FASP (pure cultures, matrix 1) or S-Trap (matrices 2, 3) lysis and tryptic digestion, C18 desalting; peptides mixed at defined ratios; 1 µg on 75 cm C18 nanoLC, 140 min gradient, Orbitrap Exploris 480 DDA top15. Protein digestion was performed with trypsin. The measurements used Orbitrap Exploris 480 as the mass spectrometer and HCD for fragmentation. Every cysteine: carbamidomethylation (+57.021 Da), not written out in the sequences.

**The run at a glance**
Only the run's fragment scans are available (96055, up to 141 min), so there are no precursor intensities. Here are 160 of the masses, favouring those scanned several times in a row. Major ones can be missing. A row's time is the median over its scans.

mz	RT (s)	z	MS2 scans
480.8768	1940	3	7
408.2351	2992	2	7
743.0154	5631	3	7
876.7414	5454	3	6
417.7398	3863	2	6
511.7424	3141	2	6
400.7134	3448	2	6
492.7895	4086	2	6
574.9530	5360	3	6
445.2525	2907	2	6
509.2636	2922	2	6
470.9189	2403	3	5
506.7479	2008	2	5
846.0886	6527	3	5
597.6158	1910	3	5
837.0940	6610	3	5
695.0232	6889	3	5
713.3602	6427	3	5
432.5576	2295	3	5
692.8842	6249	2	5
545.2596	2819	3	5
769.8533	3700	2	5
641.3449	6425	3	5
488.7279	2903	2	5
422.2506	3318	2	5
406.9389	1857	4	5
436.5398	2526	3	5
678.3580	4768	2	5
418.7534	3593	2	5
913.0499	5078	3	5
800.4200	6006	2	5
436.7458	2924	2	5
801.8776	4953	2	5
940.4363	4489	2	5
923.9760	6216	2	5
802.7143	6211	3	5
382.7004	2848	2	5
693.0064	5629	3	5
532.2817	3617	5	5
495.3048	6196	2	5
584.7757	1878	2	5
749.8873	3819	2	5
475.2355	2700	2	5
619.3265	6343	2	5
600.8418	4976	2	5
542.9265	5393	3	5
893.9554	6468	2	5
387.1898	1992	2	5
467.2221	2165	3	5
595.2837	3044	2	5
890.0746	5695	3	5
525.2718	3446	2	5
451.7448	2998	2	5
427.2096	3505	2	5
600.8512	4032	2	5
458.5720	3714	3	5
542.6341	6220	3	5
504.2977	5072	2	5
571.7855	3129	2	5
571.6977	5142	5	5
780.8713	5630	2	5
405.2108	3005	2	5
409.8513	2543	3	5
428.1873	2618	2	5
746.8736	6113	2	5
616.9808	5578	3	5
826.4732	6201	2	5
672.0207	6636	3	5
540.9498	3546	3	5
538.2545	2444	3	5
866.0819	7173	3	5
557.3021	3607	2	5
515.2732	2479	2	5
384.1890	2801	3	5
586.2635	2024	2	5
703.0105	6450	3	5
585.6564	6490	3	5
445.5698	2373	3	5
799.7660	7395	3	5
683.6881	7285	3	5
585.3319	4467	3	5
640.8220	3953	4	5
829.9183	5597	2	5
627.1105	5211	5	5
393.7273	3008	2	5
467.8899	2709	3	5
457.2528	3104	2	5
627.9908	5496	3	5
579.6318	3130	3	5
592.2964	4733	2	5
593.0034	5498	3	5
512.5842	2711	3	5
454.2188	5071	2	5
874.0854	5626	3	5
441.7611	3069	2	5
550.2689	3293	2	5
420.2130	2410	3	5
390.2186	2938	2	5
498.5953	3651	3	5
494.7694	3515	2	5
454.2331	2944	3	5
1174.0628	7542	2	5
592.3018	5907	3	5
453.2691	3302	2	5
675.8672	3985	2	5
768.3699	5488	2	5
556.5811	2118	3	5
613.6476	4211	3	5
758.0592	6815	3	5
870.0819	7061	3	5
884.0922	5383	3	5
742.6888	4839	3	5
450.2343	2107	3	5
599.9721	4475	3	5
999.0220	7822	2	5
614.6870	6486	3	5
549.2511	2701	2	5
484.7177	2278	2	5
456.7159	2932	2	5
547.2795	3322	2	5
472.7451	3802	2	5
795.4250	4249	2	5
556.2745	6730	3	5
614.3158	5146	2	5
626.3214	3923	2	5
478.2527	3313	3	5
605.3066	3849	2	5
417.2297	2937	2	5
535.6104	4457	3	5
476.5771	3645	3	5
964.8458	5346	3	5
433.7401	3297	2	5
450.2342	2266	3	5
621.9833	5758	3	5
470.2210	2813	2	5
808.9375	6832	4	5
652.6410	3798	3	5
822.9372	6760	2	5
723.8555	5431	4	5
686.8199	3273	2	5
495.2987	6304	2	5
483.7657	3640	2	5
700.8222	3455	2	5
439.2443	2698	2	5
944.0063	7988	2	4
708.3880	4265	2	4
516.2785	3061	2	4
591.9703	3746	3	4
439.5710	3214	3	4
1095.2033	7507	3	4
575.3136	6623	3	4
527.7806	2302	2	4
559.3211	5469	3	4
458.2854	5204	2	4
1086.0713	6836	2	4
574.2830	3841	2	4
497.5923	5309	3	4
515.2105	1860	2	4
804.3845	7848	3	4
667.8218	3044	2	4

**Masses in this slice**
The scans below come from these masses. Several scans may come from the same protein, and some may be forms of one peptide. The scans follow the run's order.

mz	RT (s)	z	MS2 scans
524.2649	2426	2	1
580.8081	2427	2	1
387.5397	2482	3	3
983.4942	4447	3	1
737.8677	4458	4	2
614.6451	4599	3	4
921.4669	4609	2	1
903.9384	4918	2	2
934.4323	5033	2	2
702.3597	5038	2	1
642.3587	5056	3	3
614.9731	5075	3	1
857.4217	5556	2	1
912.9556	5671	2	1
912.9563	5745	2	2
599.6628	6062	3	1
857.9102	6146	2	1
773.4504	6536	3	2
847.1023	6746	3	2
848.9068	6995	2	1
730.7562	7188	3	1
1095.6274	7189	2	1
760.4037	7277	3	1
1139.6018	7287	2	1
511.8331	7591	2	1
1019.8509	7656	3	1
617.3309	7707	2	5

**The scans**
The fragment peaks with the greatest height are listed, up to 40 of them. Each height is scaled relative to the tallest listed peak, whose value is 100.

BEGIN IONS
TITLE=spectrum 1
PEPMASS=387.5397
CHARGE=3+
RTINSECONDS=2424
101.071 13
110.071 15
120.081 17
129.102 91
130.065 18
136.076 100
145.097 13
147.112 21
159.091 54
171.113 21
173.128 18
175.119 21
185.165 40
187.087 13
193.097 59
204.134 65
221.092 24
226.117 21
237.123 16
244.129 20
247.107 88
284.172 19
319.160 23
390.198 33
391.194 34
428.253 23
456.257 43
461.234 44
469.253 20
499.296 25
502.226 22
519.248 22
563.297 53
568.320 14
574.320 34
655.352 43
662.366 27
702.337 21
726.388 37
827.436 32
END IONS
Assignments: y1 +K (147.112), y2 +H (284.172), y4 +NA (469.253), y5 +V (568.320), y6 +S (655.352), y7 +A (726.388), y8 +T (827.436), b2 +LG (171.113), y1-18 (129.102), immonium H (110.071), immonium Y (136.076)
Leading candidate: LGYTASVNAHK 99%
From: Periplasmic erythritol binding protein (eryG, Q1M4Q9, Rhizobium johnstonii)

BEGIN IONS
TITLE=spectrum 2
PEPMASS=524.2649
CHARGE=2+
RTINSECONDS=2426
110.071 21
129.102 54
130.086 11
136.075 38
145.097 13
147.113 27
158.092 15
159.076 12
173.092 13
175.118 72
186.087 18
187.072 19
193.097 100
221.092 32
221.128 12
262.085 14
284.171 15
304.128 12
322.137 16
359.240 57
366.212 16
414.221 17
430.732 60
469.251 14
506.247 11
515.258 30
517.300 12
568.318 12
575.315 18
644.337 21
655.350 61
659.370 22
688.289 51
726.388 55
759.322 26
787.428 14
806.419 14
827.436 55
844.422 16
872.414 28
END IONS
Against scan 1, this peptide measures about 113.08 Da lighter. Recurring here: scan 1's y1, y2, y4, y5, y6, y7 and y8.
Assignments: y1 +K (147.113), y2 +H (284.171), y4 +NA (469.251), y5 +V (568.318), y6 +S (655.350), y7 +A (726.388), y8 +T (827.436), y8^2+ (414.221), b2 +GY (221.092), b3 +T (322.137), y1-18 (129.102), y1-17 (130.086), b3-18 (304.128), a2 (193.097), prec-18^2+ (515.258), int TA-28 (145.097), int NA-28 (158.092), int AS (159.076), int TA (173.092), int NA (186.087), immonium H (110.071), immonium Y (136.075)
Leading candidate: GYTASVNAHK 99%
From: Periplasmic erythritol binding protein (eryG, Q1M4Q9, Rhizobium johnstonii)

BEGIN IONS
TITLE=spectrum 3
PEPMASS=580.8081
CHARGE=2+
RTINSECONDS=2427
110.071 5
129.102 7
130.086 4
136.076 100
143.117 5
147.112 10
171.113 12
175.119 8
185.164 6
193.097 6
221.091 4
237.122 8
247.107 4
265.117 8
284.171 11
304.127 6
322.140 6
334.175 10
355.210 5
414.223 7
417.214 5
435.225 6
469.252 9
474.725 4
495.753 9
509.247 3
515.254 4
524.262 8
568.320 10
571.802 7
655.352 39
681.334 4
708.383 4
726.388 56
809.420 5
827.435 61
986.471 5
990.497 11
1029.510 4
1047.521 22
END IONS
Same neutral mass as scan 1, in a different charge state and at about the same time. The peaks in common include that scan's b2, y1, y2, y4, y5, y6, y7 and y8.
Assignments: y1 +K (147.112), y2 +H (284.171), y3 +A (355.210), y4 +N (469.252), y5 +V (568.320), y6 +S (655.352), y7 +A (726.388), y8 +T (827.435), y8^2+ (414.223), y9 +Y (990.497), y9^2+ (495.753), y10 +G (1047.521), y10^2+ (524.262), b2 +LG (171.113), b3 +Y (334.175), b4 +T (435.225), y1-18 (129.102), y1-17 (130.086), y7-18 (708.383), y8-18 (809.420), y10-18 (1029.510), y10-18^2+ (515.254), b4-18 (417.214), a2 (143.117), prec-18^2+ (571.802), int GY-28 (193.097), int GY (221.091), int YT-28 (237.122), int YT-18 (247.107), int YT (265.117), int GYT-18 (304.127), int GYT (322.140), immonium H (110.071), immonium Y (136.076)
Leading candidate: LGYTASVNAHK 99%
From: Periplasmic erythritol binding protein (eryG, Q1M4Q9, Rhizobium johnstonii)

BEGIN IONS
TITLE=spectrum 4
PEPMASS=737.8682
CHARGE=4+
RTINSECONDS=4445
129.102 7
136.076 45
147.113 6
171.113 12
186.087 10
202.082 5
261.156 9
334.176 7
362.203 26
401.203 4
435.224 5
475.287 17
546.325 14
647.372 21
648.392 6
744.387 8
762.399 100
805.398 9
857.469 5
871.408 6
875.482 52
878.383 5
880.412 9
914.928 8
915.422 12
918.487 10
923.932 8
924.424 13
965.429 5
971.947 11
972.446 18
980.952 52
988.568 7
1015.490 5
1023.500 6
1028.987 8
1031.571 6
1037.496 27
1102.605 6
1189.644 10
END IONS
Relative to scan 3, the neutral mass is about 1787.84 Da heavier. The peaks in common include scan 3's b2, b3, b4 and y1.
Assignments: y1 +K (147.113), y2 +N (261.156), y3 +T (362.203), y4 +I (475.287), y5 +A (546.325), y6 +T (647.372), y7 +D (762.399), y8 +I (875.482), y9 +L (988.568), y10 +N (1102.605), y11 +S (1189.644), b2 +LG (171.113), b3 +Y (334.176), b4 +T (435.224), b17^2+ (880.412), b18^2+ +S (923.932), b19^2+ +N (980.952), b20^2+ +L (1037.496), y1-18 (129.102), y7-18 (744.387), y8-18 (857.469), b17-18^2+ (871.408), b18-18^2+ (914.928), b18-17^2+ (915.422), b19-18^2+ (971.947), b19-17^2+ (972.446), b20-17^2+ (1028.987), int NA (186.087), int SN (202.082), int IDTA (401.203), immonium Y (136.076)
Leading candidate: LGYTASVNAHKGDTNTESNLIDTAITNK 99%
From: Periplasmic erythritol binding protein (eryG, Q1M4Q9, Rhizobium johnstonii)

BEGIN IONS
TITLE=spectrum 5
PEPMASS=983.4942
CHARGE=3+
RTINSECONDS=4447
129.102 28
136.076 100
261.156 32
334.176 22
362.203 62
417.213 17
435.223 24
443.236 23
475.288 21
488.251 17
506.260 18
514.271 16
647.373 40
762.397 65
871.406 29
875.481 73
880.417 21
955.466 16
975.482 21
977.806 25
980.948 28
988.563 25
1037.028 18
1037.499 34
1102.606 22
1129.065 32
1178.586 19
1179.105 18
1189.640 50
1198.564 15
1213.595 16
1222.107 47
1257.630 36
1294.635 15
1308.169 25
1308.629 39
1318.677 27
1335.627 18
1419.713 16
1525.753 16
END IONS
The same neutral mass as scan 4, in a different charge state and at about the same time. Recurring here: that scan's y3, y4, y6, y7, y8, y9, y10 and y11.
Assignments: y2 +NK (261.156), y3 +T (362.203), y4 +I (475.288), y6 +TA (647.373), y7 +D (762.397), y8 +I (875.481), y9 +L (988.563), y10 +N (1102.606), y11 +S (1189.640), y12 +E (1318.677), y13 +T (1419.713), y21^2+ (1129.065), y22^2+ +V (1178.586), y23^2+ +S (1222.107), y24^2+ +A (1257.630), b3 +LGY (334.176), b4 +T (435.223), b5 +A (506.260), b17^2+ (880.417), b19^2+ +SN (980.948), b20^2+ +L (1037.499), y1-18 (129.102), y23-17^2+ (1213.595), b4-18 (417.213), b5-18 (488.251), b17-18^2+ (871.406), prec-17^3+ (977.806), immonium Y (136.076)
Leading candidate: LGYTASVNAHKGDTNTESNLIDTAITNK 99%
From: Periplasmic erythritol binding protein (eryG, Q1M4Q9, Rhizobium johnstonii)

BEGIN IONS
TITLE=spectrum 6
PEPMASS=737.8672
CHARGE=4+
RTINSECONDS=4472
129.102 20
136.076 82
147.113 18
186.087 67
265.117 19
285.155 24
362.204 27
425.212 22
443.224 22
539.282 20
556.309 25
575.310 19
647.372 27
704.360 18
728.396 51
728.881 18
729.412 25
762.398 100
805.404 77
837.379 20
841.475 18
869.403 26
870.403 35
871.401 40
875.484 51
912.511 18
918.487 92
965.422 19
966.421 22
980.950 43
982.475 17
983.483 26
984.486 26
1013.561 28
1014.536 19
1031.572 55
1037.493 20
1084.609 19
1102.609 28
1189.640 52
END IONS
The same precursor as scan 4 and at about the same time. Recurring here: scan 4's b20^2+, y1, y3, y6, y7, y8, y10 and y11.
Assignments: y1 +K (147.113), y3 +TN (362.204), y6 +TAI (647.372), y7 +D (762.398), y8 +I (875.484), y10 +NL (1102.609), y11 +S (1189.640), b19^2+ (980.950), b20^2+ +L (1037.493), y1-18 (129.102), immonium Y (136.076)
Leading candidate: LGYTASVNAHKGDTNTESNLIDTAITNK 90%
From: Periplasmic erythritol binding protein (eryG, Q1M4Q9, Rhizobium johnstonii)
Further peaks fit a co-eluting peptide: ANVSAIITETGAAGAK (2+), giving b2 (186.087), b3 (285.155), b5 (443.224), b6 (556.309), y8 (704.360), y9 (805.404), y10 (918.487), y11 (1031.572)

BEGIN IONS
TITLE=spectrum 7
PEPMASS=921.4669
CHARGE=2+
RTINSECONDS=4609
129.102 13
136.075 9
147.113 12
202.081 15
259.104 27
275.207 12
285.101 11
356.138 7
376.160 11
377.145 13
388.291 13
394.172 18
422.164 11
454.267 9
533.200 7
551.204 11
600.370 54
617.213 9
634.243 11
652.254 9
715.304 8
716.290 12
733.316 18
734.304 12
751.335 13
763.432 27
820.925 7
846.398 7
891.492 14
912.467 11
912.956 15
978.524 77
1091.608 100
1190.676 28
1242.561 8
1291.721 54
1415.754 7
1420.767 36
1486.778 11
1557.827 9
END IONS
Assignments: y1 +K (147.113), y2 +K (275.207), y3 +L (388.291), y5 +PD (600.370), y6 +Y (763.432), y7 +Q (891.492), y8 +S (978.524), y9 +L (1091.608), y10 +V (1190.676), y11 +T (1291.721), y12 +E (1420.767), y14^2+ +GY (820.925), b2 +SN (202.081), b3 +G (259.104), b4 +Y (422.164), b5 +E (551.204), b6 +T (652.254), b11 (1242.561), y1-18 (129.102), b5-18 (533.200), b6-18 (634.243), b7-18 (733.316), b7-17 (734.304), b8-18 (846.398), a4 (394.172), prec-18^2+ (912.467), prec-17^2+ (912.956), int PDLK (454.267), immonium Y (136.075)
Leading candidate: SNGYETVLSQYPDLKK 99%
From: Periplasmic erythritol binding protein (eryG, Q1M4Q9, Rhizobium johnstonii)

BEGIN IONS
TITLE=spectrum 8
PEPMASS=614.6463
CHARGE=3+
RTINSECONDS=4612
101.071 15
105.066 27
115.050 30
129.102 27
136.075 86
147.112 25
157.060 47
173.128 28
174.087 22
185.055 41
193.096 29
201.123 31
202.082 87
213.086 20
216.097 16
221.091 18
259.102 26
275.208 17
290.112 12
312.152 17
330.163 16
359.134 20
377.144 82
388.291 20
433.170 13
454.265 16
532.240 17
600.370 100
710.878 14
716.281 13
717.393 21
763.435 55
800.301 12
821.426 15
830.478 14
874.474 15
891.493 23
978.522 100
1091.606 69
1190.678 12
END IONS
Same neutral mass as scan 7, in a different charge state and at about the same time. The peaks in common include that scan's y2, y3, y5, y6, y7, y8, y9 and y10.
Assignments: y1 +K (147.112), y2 +K (275.208), y3 +L (388.291), y5 +PD (600.370), y6 +Y (763.435), y7 +Q (891.493), y8 +S (978.522), y9 +L (1091.606), y10 +V (1190.678), b2 +SN (202.082), b3 +G (259.102), y1-18 (129.102), b2-17 (185.055), a2 (174.087), int TV-28 (173.128), int GY-28 (193.096), int TV (201.123), int PD (213.086), int SQ (216.097), int GY (221.091), int ETV-18 (312.152), int ETV (330.163), int PDLK (454.265), immonium Q (101.071), immonium Y (136.075)
Leading candidate: SNGYETVLSQYPDLKK 99%
From: Periplasmic erythritol binding protein (eryG, Q1M4Q9, Rhizobium johnstonii)

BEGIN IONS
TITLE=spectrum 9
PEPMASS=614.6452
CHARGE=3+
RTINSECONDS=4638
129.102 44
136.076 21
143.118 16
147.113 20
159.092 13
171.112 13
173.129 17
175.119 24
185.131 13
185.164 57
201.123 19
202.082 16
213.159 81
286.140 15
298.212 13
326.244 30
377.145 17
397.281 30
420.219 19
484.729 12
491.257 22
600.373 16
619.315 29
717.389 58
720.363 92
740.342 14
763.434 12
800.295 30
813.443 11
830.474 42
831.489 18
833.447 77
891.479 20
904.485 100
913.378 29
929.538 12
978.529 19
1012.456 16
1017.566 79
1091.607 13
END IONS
Same precursor as scan 8 and at about the same time. Shared peaks include that scan's b2, y1, y5, y6, y8 and y9.
Assignments: y1 +K (147.113), y5 (600.373), y6 +Y (763.434), y8 +SQ (978.529), y9 +L (1091.607), b2 +SN (202.082), y1-18 (129.102), immonium Y (136.076)
Leading candidate: SNGYETVLSQYPDLKK 90% or M[Oxidation]HAAGNSDLVIGSDGLIR 5%
More than one sequence is compatible with the scan.
From: Periplasmic erythritol binding protein (eryG, Q1M4Q9, Rhizobium johnstonii)
Further peaks fit a co-eluting peptide: VLLALTQAGTSR (2+), giving y1 (175.119), b2 (213.159), b3 (326.244), b4 (397.281), y4 (420.219), y5 (491.257), y6 (619.315), y7 (720.363), y8 (833.447), y9 (904.485), y10 (1017.566)

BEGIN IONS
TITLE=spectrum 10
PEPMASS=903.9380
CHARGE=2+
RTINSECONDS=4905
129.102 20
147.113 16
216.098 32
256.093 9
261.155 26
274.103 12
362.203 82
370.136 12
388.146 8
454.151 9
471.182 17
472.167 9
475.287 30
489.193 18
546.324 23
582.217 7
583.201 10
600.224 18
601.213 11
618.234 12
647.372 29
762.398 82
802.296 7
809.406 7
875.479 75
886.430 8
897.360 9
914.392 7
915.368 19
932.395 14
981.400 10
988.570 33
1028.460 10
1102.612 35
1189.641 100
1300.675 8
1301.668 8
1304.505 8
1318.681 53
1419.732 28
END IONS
Relative to scan 6, the neutral mass is about 1141.58 Da lighter. The peaks in common include that scan's y1, y3, y6, y7, y8, y10 and y11.
Assignments: y1 +K (147.113), y2 +N (261.155), y3 +T (362.203), y4 +I (475.287), y5 +A (546.324), y6 +T (647.372), y7 +D (762.398), y8 +I (875.479), y9 +L (988.570), y10 +N (1102.612), y11 +S (1189.641), y12 +E (1318.681), y13 +T (1419.732), b3 +GDT (274.103), b4 +N (388.146), b5 +T (489.193), b6 +E (618.234), b9 +SNL (932.395), y1-18 (129.102), y12-18 (1300.675), y15-17^2+ (809.406), b3-18 (256.093), b4-18 (370.136), b5-18 (471.182), b5-17 (472.167), b6-18 (600.224), b6-17 (601.213), b9-18 (914.392), b9-17 (915.368), b10-17 (1028.460), int TN (216.098), y12-18 isotope (1301.668)
Leading candidate: GDTNTESNLIDTAITNK 99%
From: Periplasmic erythritol binding protein (eryG, Q1M4Q9, Rhizobium johnstonii)

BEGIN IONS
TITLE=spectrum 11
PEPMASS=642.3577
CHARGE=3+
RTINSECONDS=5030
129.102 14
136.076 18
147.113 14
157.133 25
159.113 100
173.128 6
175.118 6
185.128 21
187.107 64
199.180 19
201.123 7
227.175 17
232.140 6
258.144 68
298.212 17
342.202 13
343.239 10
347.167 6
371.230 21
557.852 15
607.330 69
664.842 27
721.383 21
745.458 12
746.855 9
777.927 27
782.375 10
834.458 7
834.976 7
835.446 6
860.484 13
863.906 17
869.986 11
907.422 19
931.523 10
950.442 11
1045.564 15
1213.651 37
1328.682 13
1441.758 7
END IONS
Assignments: y1 +K (147.113), y8 (745.458), y9 +D (860.484), y10 +A (931.523), y11 +N (1045.564), y13 +PA (1213.651), y13^2+ (607.330), y14 +D (1328.682), y14^2+ (664.842), y15 +L (1441.758), y15^2+ (721.383), y16^2+ +I (777.927), y18^2+ +AI (869.986), b2 +SV (187.107), b3 +A (258.144), b4 +I (371.230), y1-18 (129.102), a2 (159.113), int AI-28 (157.133), int AI (185.128), int II-28 (199.180), int II (227.175), int AII (298.212), int ILD (342.202)
Leading candidate: SVAIILDPANADGSVGAVKK 99%
From: Periplasmic erythritol binding protein (eryG, Q1M4Q9, Rhizobium johnstonii)

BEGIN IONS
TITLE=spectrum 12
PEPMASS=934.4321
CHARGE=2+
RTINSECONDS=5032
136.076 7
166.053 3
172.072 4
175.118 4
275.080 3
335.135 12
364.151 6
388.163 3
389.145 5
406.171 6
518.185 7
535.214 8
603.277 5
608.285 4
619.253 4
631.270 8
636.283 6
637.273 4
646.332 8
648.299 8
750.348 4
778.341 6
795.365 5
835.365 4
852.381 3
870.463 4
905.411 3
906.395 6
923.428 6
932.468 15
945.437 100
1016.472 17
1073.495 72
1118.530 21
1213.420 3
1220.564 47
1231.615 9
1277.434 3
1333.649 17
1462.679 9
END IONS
Assignments: y1 +R (175.118), y6 (646.332), y9 +PSD (945.437), y10 +A (1016.472), y11 +G (1073.495), y12 +F (1220.564), y13 +L (1333.649), y14 +E (1462.679), b2 +GN (172.072), b3 +Y (335.135), b4 +A (406.171), b5 +E (535.214), b6 +L (648.299), b7 +F (795.365), b8 +G (852.381), b9 +A (923.428), b4-18 (388.163), b4-17 (389.145), b5-17 (518.185), b6-17 (631.270), b7-17 (778.341), b8-17 (835.365), b9-18 (905.411), b9-17 (906.395), int YAE (364.151), immonium Y (136.076)
Leading candidate: GNYAELFGAPSDNNAATR 98%
From: Periplasmic erythritol binding protein (eryG, Q1M4Q9, Rhizobium johnstonii)
Further peaks fit a co-eluting peptide: FTCNLIGEPTGDSSAGIK (2+), giving b5 (636.283), y10 (932.468), y12 (1118.530), y13 (1231.615)

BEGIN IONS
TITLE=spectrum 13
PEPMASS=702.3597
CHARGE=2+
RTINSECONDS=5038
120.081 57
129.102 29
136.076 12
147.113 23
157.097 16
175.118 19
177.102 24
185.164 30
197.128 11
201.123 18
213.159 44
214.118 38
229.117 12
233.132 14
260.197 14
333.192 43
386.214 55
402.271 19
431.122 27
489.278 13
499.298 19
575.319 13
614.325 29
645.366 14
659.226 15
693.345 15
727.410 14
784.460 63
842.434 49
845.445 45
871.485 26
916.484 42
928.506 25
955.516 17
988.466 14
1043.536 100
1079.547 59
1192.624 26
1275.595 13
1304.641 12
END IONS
Assignments: y1 +K (147.113), y2 +I (260.197), y4 +AA (402.271), y8 (784.460), y9 +S (871.485), y10 +G (928.506), y11 +D (1043.536), y14 +GGF (1304.641), b2 +VG (157.097), b3 +G (214.118), a2 (129.102), immonium F (120.081)
Leading candidate: VGGFDGSPDAVAAIK 99%
From: Periplasmic erythritol binding protein (eryG, Q1M4Q9, Rhizobium johnstonii)
Further peaks fit a co-eluting peptide: EGDM[Oxidation]IDIDIPNR (2+), giving y1 (175.118), y3 (386.214), y4 (499.298), y5 (614.325), y6 (727.410), y7 (842.434), y8 (955.516)

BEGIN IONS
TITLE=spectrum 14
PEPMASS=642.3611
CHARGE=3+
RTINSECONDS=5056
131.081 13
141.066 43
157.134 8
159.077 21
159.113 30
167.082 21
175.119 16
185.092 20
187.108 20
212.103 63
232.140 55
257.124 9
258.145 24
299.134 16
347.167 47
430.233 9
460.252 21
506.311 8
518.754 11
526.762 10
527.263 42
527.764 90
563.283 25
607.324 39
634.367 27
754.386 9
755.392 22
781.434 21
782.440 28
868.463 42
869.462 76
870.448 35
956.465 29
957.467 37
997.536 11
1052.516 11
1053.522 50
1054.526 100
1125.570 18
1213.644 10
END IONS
Same precursor as scan 11 and at about the same time. Shared peaks include scan 11's b2, b3, y13 and y13^2+.
Assignments: y13 (1213.644), y13^2+ (607.324), b2 +SV (187.108), b3 +A (258.145), a2 (159.113)
Leading candidate: SVAIILDPANADGSVGAVKK 60%
From: Periplasmic erythritol binding protein (eryG, Q1M4Q9, Rhizobium johnstonii), if the peptide is right

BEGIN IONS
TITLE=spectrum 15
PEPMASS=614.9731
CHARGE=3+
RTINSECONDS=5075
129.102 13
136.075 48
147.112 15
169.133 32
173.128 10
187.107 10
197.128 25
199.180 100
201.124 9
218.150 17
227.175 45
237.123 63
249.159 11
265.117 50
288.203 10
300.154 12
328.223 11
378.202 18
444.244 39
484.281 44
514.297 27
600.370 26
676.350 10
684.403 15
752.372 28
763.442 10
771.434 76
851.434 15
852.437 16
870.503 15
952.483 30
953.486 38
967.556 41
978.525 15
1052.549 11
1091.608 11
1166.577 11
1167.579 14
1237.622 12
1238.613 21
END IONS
Against scan 7, this peptide measures about 0.98 Da heavier. Recurring here: that scan's y1, y5, y8 and y9.
Assignments: y1 +K (147.112), y5 (600.370), y8 +SQY (978.525), y9 +L (1091.608), y1-18 (129.102), immonium Y (136.075)
Leading candidate: SN[Deamidated]GYETVLSQYPDLKK 85%
From: Periplasmic erythritol binding protein (eryG, Q1M4Q9, Rhizobium johnstonii)

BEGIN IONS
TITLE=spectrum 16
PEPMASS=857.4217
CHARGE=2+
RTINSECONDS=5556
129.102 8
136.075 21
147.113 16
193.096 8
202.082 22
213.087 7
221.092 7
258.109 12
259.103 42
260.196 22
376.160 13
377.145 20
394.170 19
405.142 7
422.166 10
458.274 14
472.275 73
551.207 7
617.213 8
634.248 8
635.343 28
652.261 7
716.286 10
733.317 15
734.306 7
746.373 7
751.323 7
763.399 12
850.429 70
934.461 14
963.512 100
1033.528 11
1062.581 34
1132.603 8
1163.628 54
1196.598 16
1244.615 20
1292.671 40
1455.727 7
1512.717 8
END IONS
Compared with scan 9, the neutral mass is about 128.08 Da lighter. The peaks in common include scan 9's b2 and y1. Moved by the same mass: scan 9's y6 to 635.343 (y5 here), y8 to 850.429 (y7 here), y9 to 963.512 (y8 here).
Assignments: y1 +K (147.113), y2 +L (260.196), y4 +PD (472.275), y5 +Y (635.343), y6 +Q (763.399), y7 +S (850.429), y8 +L (963.512), y9 +V (1062.581), y10 +T (1163.628), y11 +E (1292.671), y12 +Y (1455.727), b2 +SN (202.082), b3 +G (259.103), b4 +Y (422.166), b5 +E (551.207), b6 +T (652.261), b7 +V (751.323), y1-18 (129.102), y6-17 (746.373), b4-17 (405.142), b6-18 (634.248), b7-18 (733.317), a4 (394.170), int GY-28 (193.096), int PD (213.087), int GY (221.092), immonium Y (136.075)
Leading candidate: SNGYETVLSQYPDLK 99%
From: Periplasmic erythritol binding protein (eryG, Q1M4Q9, Rhizobium johnstonii)

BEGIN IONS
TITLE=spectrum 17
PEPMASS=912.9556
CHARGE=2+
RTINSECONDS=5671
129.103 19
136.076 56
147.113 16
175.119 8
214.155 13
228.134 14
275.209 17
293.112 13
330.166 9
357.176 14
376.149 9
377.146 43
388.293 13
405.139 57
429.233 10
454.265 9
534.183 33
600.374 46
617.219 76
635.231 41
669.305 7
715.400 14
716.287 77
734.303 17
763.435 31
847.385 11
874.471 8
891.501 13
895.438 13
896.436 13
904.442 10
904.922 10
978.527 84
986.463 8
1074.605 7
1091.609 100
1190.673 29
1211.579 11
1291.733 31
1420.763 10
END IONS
Against scan 9, the neutral mass is about 17.02 Da lighter. Shared peaks include that scan's y1, y5, y6, y8 and y9.
Assignments: y1 +K (147.113), y2 +K (275.209), y3 +L (388.293), y5 +PD (600.374), y6 +Y (763.435), y7 +Q (891.501), y8 +S (978.527), y9 +L (1091.609), y10 +V (1190.673), y11 +T (1291.733), y12 +E (1420.763), b4 (405.139), b5 +E (534.183), b6 +T (635.231), b7 +V (734.303), b8 +L (847.385), y1-18 (129.103), y7-17 (874.471), b6-18 (617.219), b7-18 (716.287), a4 (377.146), prec-17^2+ (904.442), int YE (293.112), int ETV (330.166), int YPD (376.149), int PDLK (454.265), immonium Y (136.076)
Leading candidate: SN[Ammonia-loss]GYETVLSQYPDLKK 70%
From: Periplasmic erythritol binding protein (eryG, Q1M4Q9, Rhizobium johnstonii), if the peptide is right

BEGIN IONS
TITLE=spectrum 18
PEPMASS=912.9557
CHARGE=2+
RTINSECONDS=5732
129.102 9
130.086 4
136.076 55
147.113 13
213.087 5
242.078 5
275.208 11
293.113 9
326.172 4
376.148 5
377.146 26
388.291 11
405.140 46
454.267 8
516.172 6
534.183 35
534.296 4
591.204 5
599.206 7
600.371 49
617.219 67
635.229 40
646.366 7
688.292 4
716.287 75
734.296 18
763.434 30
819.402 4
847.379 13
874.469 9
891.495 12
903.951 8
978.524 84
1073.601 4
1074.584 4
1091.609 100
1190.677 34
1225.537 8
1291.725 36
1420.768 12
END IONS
Relative to scan 9, this peptide measures about 17.02 Da lighter. Shared peaks include scan 9's y1, y5, y6, y8 and y9.
Assignments: y1 +K (147.113), y2 +K (275.208), y3 +L (388.291), y5 +PD (600.371), y6 +Y (763.434), y7 +Q (891.495), y8 +S (978.524), y9 +L (1091.609), y10 +V (1190.677), y11 +T (1291.725), y11^2+ (646.366), y12 +E (1420.768), b3 +SN[Ammonia-loss]G (242.078), b4 +Y (405.140), b5 +E (534.183), b6 +T (635.229), b7 +V (734.296), b8 +L (847.379), b11 +SQY (1225.537), y1-18 (129.102), y1-17 (130.086), y7-17 (874.469), y9-18 (1073.601), y9-17 (1074.584), b5-18 (516.172), b6-18 (617.219), b7-18 (716.287), a4 (377.146), prec-18^2+ (903.951), int PD (213.087), int YE (293.113), int PDL (326.172), int YPD (376.148), int PDLK (454.267), immonium Y (136.076)
Leading candidate: SN[Ammonia-loss]GYETVLSQYPDLKK 70%
From: Periplasmic erythritol binding protein (eryG, Q1M4Q9, Rhizobium johnstonii), if the peptide is right

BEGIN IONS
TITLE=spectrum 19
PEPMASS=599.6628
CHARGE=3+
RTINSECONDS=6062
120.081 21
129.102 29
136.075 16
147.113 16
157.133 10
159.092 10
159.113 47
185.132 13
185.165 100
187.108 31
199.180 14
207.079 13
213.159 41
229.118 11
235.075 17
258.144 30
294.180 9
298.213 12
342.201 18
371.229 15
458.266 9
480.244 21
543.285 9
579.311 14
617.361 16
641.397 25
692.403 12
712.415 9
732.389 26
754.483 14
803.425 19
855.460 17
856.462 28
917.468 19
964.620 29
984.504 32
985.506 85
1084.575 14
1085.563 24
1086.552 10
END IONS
Compared with scan 11, this peptide measures about 128.08 Da lighter. Recurring here: that scan's b2, b3, b4 and y1. Shifted by that mass: that scan's y8 to 617.361 (y7 here), y9 to 732.389 (y8 here), y10 to 803.425 (y9 here), y11 to 917.468 (y10 here), y13 to 1085.563 (y12 here).
Assignments: y1 +K (147.113), y3^2+ +AV (159.113), y7 (617.361), y8 +D (732.389), y9 +A (803.425), y10 +N (917.468), y12 +PA (1085.563), y12^2+ (543.285), b2 +SV (187.108), b3 +A (258.144), b4 +I (371.229), y1-18 (129.102), int AII (298.213)
Leading candidate: SVAIILDPANADGSVGAVK 99%
From: Periplasmic erythritol binding protein (eryG, Q1M4Q9, Rhizobium johnstonii)
Further peaks fit a co-eluting peptide: LVEYLVGEFK (2+), giving b2 (213.159), y2 (294.180), b3 (342.201), y4 (480.244), y5 (579.311), y7 (855.460), y8 (984.504)

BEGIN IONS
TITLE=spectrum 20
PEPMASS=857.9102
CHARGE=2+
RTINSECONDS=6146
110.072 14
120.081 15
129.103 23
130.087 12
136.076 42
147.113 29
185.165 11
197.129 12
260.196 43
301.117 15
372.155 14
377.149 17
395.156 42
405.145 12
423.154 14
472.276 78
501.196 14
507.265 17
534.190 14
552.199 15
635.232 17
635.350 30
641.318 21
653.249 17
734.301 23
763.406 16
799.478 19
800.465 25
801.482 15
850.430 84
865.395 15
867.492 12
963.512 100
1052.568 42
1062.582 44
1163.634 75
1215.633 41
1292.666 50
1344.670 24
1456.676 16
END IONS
Compared with scan 16, the neutral mass is about 0.98 Da heavier. Shared peaks include scan 16's y4, y5, y6, y7, y8, y9, y10 and y11. Shifted by that mass: scan 16's b4 to 423.154, b6 to 653.249.
Assignments: y1 +K (147.113), y2 +L (260.196), y4 +PD (472.276), y5 +Y (635.350), y6 +Q (763.406), y7 +S (850.430), y8 +L (963.512), y9 +V (1062.582), y10 +T (1163.634), y11 +E (1292.666), b4 (423.154), b5 +E (552.199), b6 +T (653.249), b8 +VL (865.395), y1-18 (129.103), y1-17 (130.087), b4-18 (405.145), b5-18 (534.190), b6-18 (635.232), b7-18 (734.301), a4 (395.156), immonium Y (136.076)
Leading candidate: SN[Deamidated]GYETVLSQYPDLK 98%
From: Periplasmic erythritol binding protein (eryG, Q1M4Q9, Rhizobium johnstonii)

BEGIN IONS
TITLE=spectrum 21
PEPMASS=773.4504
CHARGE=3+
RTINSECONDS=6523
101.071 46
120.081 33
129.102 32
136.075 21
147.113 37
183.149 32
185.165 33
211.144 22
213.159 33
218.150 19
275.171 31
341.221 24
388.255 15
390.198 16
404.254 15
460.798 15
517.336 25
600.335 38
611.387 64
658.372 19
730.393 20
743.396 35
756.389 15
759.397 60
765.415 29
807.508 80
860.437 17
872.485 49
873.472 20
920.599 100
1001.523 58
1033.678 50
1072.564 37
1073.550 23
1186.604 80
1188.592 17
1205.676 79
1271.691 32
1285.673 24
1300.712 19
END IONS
Assignments: y1 +K (147.113), y2 +A (218.150), y4 +GL (388.255), y7 +NQE (759.397), y8 +I (872.485), y9 +E (1001.523), y10 +A (1072.564), y11 +N (1186.604), y12 +V (1285.673), b7 (611.387), b9 +PV (807.508), b9^2+ (404.254), b10 +I (920.599), b10^2+ (460.798), b11 +L (1033.678), b11^2+ (517.336), y1-18 (129.102), int IP-28 (183.149), int VI-28 (185.165), int IP (211.144), int VI (213.159), immonium Q (101.071)
Leading candidate: KAVAAGIPVILVNAEINQEGLAK 99%
From: Periplasmic erythritol binding protein (eryG, Q1M4Q9, Rhizobium johnstonii)

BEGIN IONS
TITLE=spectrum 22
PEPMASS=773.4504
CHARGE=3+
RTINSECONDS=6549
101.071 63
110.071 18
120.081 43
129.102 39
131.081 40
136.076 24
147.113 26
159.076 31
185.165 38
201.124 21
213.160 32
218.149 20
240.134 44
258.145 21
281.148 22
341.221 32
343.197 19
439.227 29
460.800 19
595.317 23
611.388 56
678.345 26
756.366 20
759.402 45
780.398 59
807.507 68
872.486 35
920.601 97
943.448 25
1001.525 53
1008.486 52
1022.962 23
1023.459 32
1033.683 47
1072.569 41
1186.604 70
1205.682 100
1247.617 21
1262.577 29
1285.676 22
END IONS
Same precursor as scan 21 and at about the same time. Recurring here: that scan's y1, y2, y7, y8, y9, y10, y11 and y12.
Assignments: y1 +K (147.113), y2 +A (218.149), y7 (759.402), y8 +I (872.486), y9 +E (1001.525), y10 +A (1072.569), y11 +N (1186.604), y12 +V (1285.676), b7 (611.388), b9 +PV (807.507), b10 +I (920.601), b10^2+ (460.800), b11 +L (1033.683), y1-18 (129.102), y2-17 (201.124), int VI-28 (185.165), int VI (213.160), immonium Q (101.071)
Leading candidate: KAVAAGIPVILVNAEINQEGLAK 99%
From: Periplasmic erythritol binding protein (eryG, Q1M4Q9, Rhizobium johnstonii)

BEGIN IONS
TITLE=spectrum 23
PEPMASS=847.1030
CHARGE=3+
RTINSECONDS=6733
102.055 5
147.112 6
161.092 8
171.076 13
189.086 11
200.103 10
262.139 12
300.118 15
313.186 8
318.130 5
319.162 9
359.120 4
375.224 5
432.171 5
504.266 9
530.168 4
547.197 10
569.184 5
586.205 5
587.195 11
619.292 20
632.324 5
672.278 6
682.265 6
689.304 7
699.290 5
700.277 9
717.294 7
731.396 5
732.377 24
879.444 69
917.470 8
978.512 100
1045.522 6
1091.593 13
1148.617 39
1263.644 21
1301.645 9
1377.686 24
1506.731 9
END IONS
Assignments: y1 +K (147.112), y2 +D (262.139), y3 +G (319.162), y6 +EAI (632.324), y7 +V (731.396), y8 +W (917.470), y9 +Q (1045.522), y12 +GAQ (1301.645), b2 +AQ (200.103), b3 +L (313.186), immonium E (102.055)
Leading candidate: AQLVSNNAQGAALGAQQWVEAIGDK 90%
From: Periplasmic erythritol binding protein (eryG, Q1M4Q9, Rhizobium johnstonii)
Further peaks fit a co-eluting peptide: STENDGIVFLDEIDK (2+), giving b2 (189.086), b3 (318.130), y3 (375.224), b4 (432.171), y4 (504.266), b5 (547.197), y5 (619.292), y6 (732.377), y7 (879.444), y8 (978.512), y9 (1091.593), y10 (1148.617), y11 (1263.644), y12 (1377.686), y13 (1506.731)

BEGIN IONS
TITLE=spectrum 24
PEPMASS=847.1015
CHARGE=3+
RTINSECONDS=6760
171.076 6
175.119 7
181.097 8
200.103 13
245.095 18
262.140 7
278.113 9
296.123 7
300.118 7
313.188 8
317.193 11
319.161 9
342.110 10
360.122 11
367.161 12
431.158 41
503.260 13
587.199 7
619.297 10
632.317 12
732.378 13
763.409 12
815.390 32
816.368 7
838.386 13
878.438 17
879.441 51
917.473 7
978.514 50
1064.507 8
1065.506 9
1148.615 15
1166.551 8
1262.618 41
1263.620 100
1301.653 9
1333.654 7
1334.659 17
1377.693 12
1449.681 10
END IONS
Same precursor as scan 23 and at about the same time. The peaks in common include scan 23's b2, b3, y2, y3, y6, y8 and y12.
Assignments: y2 +DK (262.140), y3 +G (319.161), y6 +EAI (632.317), y8 +WV (917.473), y12 (1301.653), b2 +AQ (200.103), b3 +L (313.188)
Leading candidate: AQLVSNNAQGAALGAQQWVEAIGDK 90%
From: Periplasmic erythritol binding protein (eryG, Q1M4Q9, Rhizobium johnstonii)
Further peaks fit a co-eluting peptide: M[Oxidation]PDAPTWDFIADAAR (2+), giving y1 (175.119), b2 (245.095), y3 (317.193), b3 (360.122), b4 (431.158), y5 (503.260), y7 (763.409), y8 (878.438), y11 (1262.618), y12 (1333.654)

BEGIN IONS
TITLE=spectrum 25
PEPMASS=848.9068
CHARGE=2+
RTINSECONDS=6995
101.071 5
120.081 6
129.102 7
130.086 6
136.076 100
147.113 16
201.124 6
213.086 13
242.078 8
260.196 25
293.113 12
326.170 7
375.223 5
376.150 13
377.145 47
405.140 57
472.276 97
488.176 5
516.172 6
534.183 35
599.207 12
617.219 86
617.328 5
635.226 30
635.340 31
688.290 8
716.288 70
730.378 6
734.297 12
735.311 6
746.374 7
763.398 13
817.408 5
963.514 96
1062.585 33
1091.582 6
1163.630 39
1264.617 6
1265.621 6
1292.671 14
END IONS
Compared with scan 16, this peptide measures about 17.03 Da lighter. Shared peaks include scan 16's y2, y4, y5, y6, y8, y9, y10 and y11. Shifted by that mass: scan 16's b3 to 242.078, b4 to 405.140, b5 to 534.183, b6 to 635.226, b7 to 734.297.
Assignments: y1 +K (147.113), y2 +L (260.196), y3 +D (375.223), y4 +P (472.276), y5 +Y (635.340), y6 +Q (763.398), y8 +LS (963.514), y9 +V (1062.585), y10 +T (1163.630), y11 +E (1292.671), b3 +SN[Ammonia-loss]G (242.078), b4 +Y (405.140), b5 +E (534.183), b6 +T (635.226), b7 +V (734.297), y1-18 (129.102), y1-17 (130.086), y5-18 (617.328), y6-17 (746.374), b5-18 (516.172), b6-18 (617.219), b7-18 (716.288), a4 (377.145), int TV (201.124), int PD (213.086), int YE (293.113), int PDL (326.170), int YPD (376.150), immonium Q (101.071), immonium Y (136.076)
Leading candidate: SN[Ammonia-loss]GYETVLSQYPDLK 70%
From: Periplasmic erythritol binding protein (eryG, Q1M4Q9, Rhizobium johnstonii), if the peptide is right

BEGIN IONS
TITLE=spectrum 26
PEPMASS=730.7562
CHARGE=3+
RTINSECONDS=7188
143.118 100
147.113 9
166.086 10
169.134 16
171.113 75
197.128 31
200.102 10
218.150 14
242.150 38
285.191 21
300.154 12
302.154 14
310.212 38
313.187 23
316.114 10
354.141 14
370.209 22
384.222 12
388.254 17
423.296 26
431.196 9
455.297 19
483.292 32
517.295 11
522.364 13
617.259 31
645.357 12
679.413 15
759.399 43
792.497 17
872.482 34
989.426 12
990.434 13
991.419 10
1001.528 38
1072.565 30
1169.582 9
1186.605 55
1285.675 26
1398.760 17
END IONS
Against scan 21, the neutral mass is about 128.08 Da lighter. Shared peaks include that scan's y2, y4, y7, y8, y9, y10, y11 and y12. Shifted by that mass: scan 21's b7 to 483.292 (b6 here), b9 to 679.413 (b8 here).
Assignments: y1 +K (147.113), y2 +A (218.150), y4 +GL (388.254), y5 +E (517.295), y6 +Q (645.357), y7 +N (759.399), y8 +I (872.482), y9 +E (1001.528), y10 +A (1072.565), y11 +N (1186.605), y12 +V (1285.675), y13 +L (1398.760), b2 +AV (171.113), b3 +A (242.150), b4 +A (313.187), b5 +G (370.209), b6 +I (483.292), b8 +PV (679.413), b9 +I (792.497), y11-17 (1169.582), a2 (143.118), a4 (285.191), a6 (455.297), int PV-28 (169.134), int PV (197.128), int AAG (200.102), int EGL (300.154), int IPV (310.212), int IPVI (423.296), int PVILV (522.364)
Leading candidate: AVAAGIPVILVNAEINQEGLAK 99%
From: Periplasmic erythritol binding protein (eryG, Q1M4Q9, Rhizobium johnstonii)

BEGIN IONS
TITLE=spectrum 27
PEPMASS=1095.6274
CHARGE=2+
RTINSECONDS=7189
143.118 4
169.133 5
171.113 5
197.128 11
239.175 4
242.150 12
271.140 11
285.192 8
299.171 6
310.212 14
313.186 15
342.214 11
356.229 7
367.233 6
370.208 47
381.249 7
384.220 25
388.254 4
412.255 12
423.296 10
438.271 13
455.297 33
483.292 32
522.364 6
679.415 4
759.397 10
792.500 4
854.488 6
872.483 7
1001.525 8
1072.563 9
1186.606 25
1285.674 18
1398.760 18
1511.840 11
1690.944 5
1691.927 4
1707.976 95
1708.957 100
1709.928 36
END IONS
The same neutral mass as scan 26, at another charge and at about the same time. The peaks in common include that scan's y4, y7, y8, y9, y10, y11, y12 and y13.
Assignments: y4 (388.254), y7 +NQE (759.397), y8 +I (872.483), y9 +E (1001.525), y10 +A (1072.563), y11 +N (1186.606), y12 +V (1285.674), y13 +L (1398.760), y14 +I (1511.840), y16 +PV (1707.976), y16^2+ (854.488), b2 +AV (171.113), b3 +A (242.150), b4 +A (313.186), b5 +G (370.208), b6 +I (483.292), b8 +PV (679.415), b9 +I (792.500), y16-17 (1690.944), a2 (143.118), a4 (285.192), a5 (342.214), a6 (455.297), int PV-28 (169.133), int PV (197.128), int VAAG (299.171), int IPV (310.212), int GIPV (367.233), int IPVI (423.296), int PVILV (522.364)
Leading candidate: AVAAGIPVILVNAEINQEGLAK 99%
From: Periplasmic erythritol binding protein (eryG, Q1M4Q9, Rhizobium johnstonii)

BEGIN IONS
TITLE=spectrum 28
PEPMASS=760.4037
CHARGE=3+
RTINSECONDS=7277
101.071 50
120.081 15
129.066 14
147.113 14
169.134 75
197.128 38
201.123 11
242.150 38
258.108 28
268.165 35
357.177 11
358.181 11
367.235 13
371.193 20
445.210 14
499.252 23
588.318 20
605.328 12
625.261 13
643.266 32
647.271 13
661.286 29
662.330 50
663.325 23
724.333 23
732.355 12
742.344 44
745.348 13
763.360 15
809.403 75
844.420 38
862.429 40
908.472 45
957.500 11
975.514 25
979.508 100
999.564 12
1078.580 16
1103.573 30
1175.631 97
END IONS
Assignments: y1 +K (147.113), y6 (662.330), y7 +F (809.403), y8 +V (908.472), y9 +A (979.508), y10 +V (1078.580), y11 +P (1175.631), y11^2+ (588.318), b2 +AG (129.066), b3 +E (258.108), b4 +L (371.193), b5 +Q (499.252), b7 +YT (763.360), b8 +V (862.429), b9 +L (975.514), b10 +Q (1103.573), b7-18 (745.348), b8-18 (844.420), b9-18 (957.500), a2 (101.071), int PV-28 (169.134), int PV (197.128), int TV (201.123), int LQ (242.150), int PVA (268.165), int PVAV (367.235), immonium F (120.081)
Leading candidate: AGELQYTVLQPVAVFSEEAVK selected as M+1 99%
From: Periplasmic erythritol binding protein (eryG, Q1M4Q9, Rhizobium johnstonii)

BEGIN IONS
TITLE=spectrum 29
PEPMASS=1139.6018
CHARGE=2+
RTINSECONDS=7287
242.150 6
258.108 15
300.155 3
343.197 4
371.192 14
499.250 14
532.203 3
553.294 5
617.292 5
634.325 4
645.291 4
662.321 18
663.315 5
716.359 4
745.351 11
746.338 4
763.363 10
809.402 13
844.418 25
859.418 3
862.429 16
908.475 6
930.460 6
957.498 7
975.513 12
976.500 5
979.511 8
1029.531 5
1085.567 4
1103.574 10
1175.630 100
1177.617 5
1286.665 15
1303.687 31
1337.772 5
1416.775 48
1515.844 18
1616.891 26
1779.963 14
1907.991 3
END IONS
Assignments: y7 (809.402), y8 +V (908.475), y9 +A (979.511), y11 +PV (1175.630), y12 +Q (1303.687), y13 +L (1416.775), y14 +V (1515.844), y16 +YT (1779.963), b3 +AGE (258.108), b4 +L (371.192), b5 +Q (499.250), b6 +Y (662.321), b7 +T (763.363), b8 +V (862.429), b9 +L (975.513), b10 +Q (1103.574), y12-17 (1286.665), b6-17 (645.291), b7-18 (745.351), b7-17 (746.338), b8-18 (844.418), b9-18 (957.498), b10-18 (1085.567), a4 (343.197), int LQ (242.150), int GEL (300.155)
Leading candidate: AGELQYTVLQPVAVFSEEAVK 99%
From: Periplasmic erythritol binding protein (eryG, Q1M4Q9, Rhizobium johnstonii)

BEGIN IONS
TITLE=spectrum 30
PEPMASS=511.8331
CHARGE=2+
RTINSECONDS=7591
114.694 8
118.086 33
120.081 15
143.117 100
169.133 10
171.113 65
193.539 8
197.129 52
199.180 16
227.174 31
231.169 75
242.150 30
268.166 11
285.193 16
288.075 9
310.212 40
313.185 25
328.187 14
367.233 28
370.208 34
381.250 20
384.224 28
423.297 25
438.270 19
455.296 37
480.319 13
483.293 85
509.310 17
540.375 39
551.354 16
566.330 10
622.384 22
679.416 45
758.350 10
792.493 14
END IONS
Relative to scan 27, this peptide measures about 1167.59 Da lighter. Shared peaks include scan 27's b2, b3, b4, b5, b6, b8 and b9. Moved by the same mass: that scan's y12 to 118.086 (y1 here), y13 to 231.169 (y2 here), y16 to 540.375 (y5 here).
Assignments: y1 +V (118.086), y2 +L (231.169), y5 +PVI (540.375), b2 +AV (171.113), b3 +A (242.150), b4 +A (313.185), b5 +G (370.208), b6 +I (483.293), b8 +PV (679.416), b9 +I (792.493), a2 (143.117), a4 (285.193), a6 (455.296), int PV-28 (169.133), int PV (197.129), int IL-28 (199.180), int IL (227.174), int GIP (268.166), int IPV (310.212), int GIPV (367.233), int IPVI (423.297)
Leading candidate: AVAAGIPVILV 99%
From: Periplasmic erythritol binding protein (eryG, Q1M4Q9, Rhizobium johnstonii)

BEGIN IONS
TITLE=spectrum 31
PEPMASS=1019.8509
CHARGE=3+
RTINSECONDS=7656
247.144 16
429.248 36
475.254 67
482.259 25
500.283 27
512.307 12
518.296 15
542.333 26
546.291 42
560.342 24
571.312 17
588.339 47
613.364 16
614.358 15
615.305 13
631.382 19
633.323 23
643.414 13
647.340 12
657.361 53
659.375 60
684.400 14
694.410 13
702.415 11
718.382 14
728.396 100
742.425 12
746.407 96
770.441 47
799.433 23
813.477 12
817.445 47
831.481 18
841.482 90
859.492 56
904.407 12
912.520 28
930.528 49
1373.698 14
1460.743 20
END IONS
Assignments: y7 (643.414), y14 (1373.698), y15 +S (1460.743), b8 (904.407)
Leading candidate: MQSMLQANPDIVGVISGNDEMALGAIAALK 60%
From: Periplasmic erythritol binding protein (eryG, Q1M4Q9, Rhizobium johnstonii), if the peptide is right

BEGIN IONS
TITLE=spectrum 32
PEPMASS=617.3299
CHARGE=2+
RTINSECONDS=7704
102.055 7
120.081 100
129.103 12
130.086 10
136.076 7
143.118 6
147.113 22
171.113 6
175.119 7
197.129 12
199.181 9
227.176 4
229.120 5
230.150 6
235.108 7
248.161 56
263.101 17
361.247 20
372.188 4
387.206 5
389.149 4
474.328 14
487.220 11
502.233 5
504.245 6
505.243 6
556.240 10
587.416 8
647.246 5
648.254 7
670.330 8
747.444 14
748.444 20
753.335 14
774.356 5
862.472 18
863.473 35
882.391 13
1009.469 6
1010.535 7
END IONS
Assignments: y1 +K (147.113), y2 +T (248.161), y3 +I (361.247), y4 +L (474.328), y5 +L (587.416), y6 +C (747.444), y7 +D (862.472), b3 +[Gln->pyro-Glu]-QLF (372.188), b4 +D (487.220), b5 +C (647.246), y1-18 (129.103), y1-17 (130.086), y2-18 (230.150), a2 (197.129), int LL-28 (199.181), int LL (227.176), int FD-28 (235.108), int FD (263.101), int CLL (387.206), int DCL (389.149), int DCLL (502.233), immonium F (120.081)
Leading candidate: [Gln->pyro-Glu]-QLFDCLLITK 99%
From: Periplasmic erythritol binding protein (eryG, Q1M4Q9, Rhizobium johnstonii)

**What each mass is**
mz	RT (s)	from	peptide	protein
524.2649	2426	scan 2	GYTASVNAHK	eryG
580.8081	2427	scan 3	LGYTASVNAHK	eryG
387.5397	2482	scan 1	LGYTASVNAHK	eryG
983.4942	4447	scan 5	LGYTASVNAHKGDTNTESNLIDTAITNK	eryG
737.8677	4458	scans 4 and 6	LGYTASVNAHKGDTNTESNLIDTAITNK	eryG
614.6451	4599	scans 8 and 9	SNGYETVLSQYPDLKK	eryG
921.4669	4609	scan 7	SNGYETVLSQYPDLKK	eryG
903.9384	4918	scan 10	GDTNTESNLIDTAITNK	eryG
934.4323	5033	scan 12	GNYAELFGAPSDNNAATR	eryG
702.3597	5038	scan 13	VGGFDGSPDAVAAIK	eryG
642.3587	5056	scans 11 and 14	SVAIILDPANADGSVGAVKK	eryG
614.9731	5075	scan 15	SN[Deamidated]GYETVLSQYPDLKK	eryG
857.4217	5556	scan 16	SNGYETVLSQYPDLK	eryG
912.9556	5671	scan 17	SN[Ammonia-loss]GYETVLSQYPDLKK (uncertain)	eryG, if the peptide is right
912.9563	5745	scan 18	SN[Ammonia-loss]GYETVLSQYPDLKK (uncertain)	eryG, if the peptide is right
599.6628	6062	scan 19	SVAIILDPANADGSVGAVK	eryG
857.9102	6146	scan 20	SN[Deamidated]GYETVLSQYPDLK	eryG
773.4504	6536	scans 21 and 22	KAVAAGIPVILVNAEINQEGLAK	eryG
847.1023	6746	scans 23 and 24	AQLVSNNAQGAALGAQQWVEAIGDK	eryG
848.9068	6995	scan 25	SN[Ammonia-loss]GYETVLSQYPDLK (uncertain)	eryG, if the peptide is right
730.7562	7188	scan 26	AVAAGIPVILVNAEINQEGLAK	eryG
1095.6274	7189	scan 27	AVAAGIPVILVNAEINQEGLAK	eryG
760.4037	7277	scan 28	AGELQYTVLQPVAVFSEEAVK selected as M+1	eryG
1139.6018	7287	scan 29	AGELQYTVLQPVAVFSEEAVK	eryG
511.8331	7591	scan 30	AVAAGIPVILV	eryG
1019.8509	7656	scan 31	MQSMLQANPDIVGVISGNDEMALGAIAALK (uncertain)	eryG, if the peptide is right
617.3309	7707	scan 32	[Gln->pyro-Glu]-QLFDCLLITK	eryG

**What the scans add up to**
- Scans 1, 2, 3, 4, 5, 6, 7, 8, 9, 10, 11, 12, 13, 15, 16, 19, 20, 21, 22, 23, 24, 26, 27, 28, 29, 30 and 32: 16 peptides of Periplasmic erythritol binding protein (eryG, Q1M4Q9, Rhizobium johnstonii). These scans cover residues 55-183, 239-274 and 292-301 of its 315 residues. Scans 14, 17, 18, 25 and 31 may belong here too.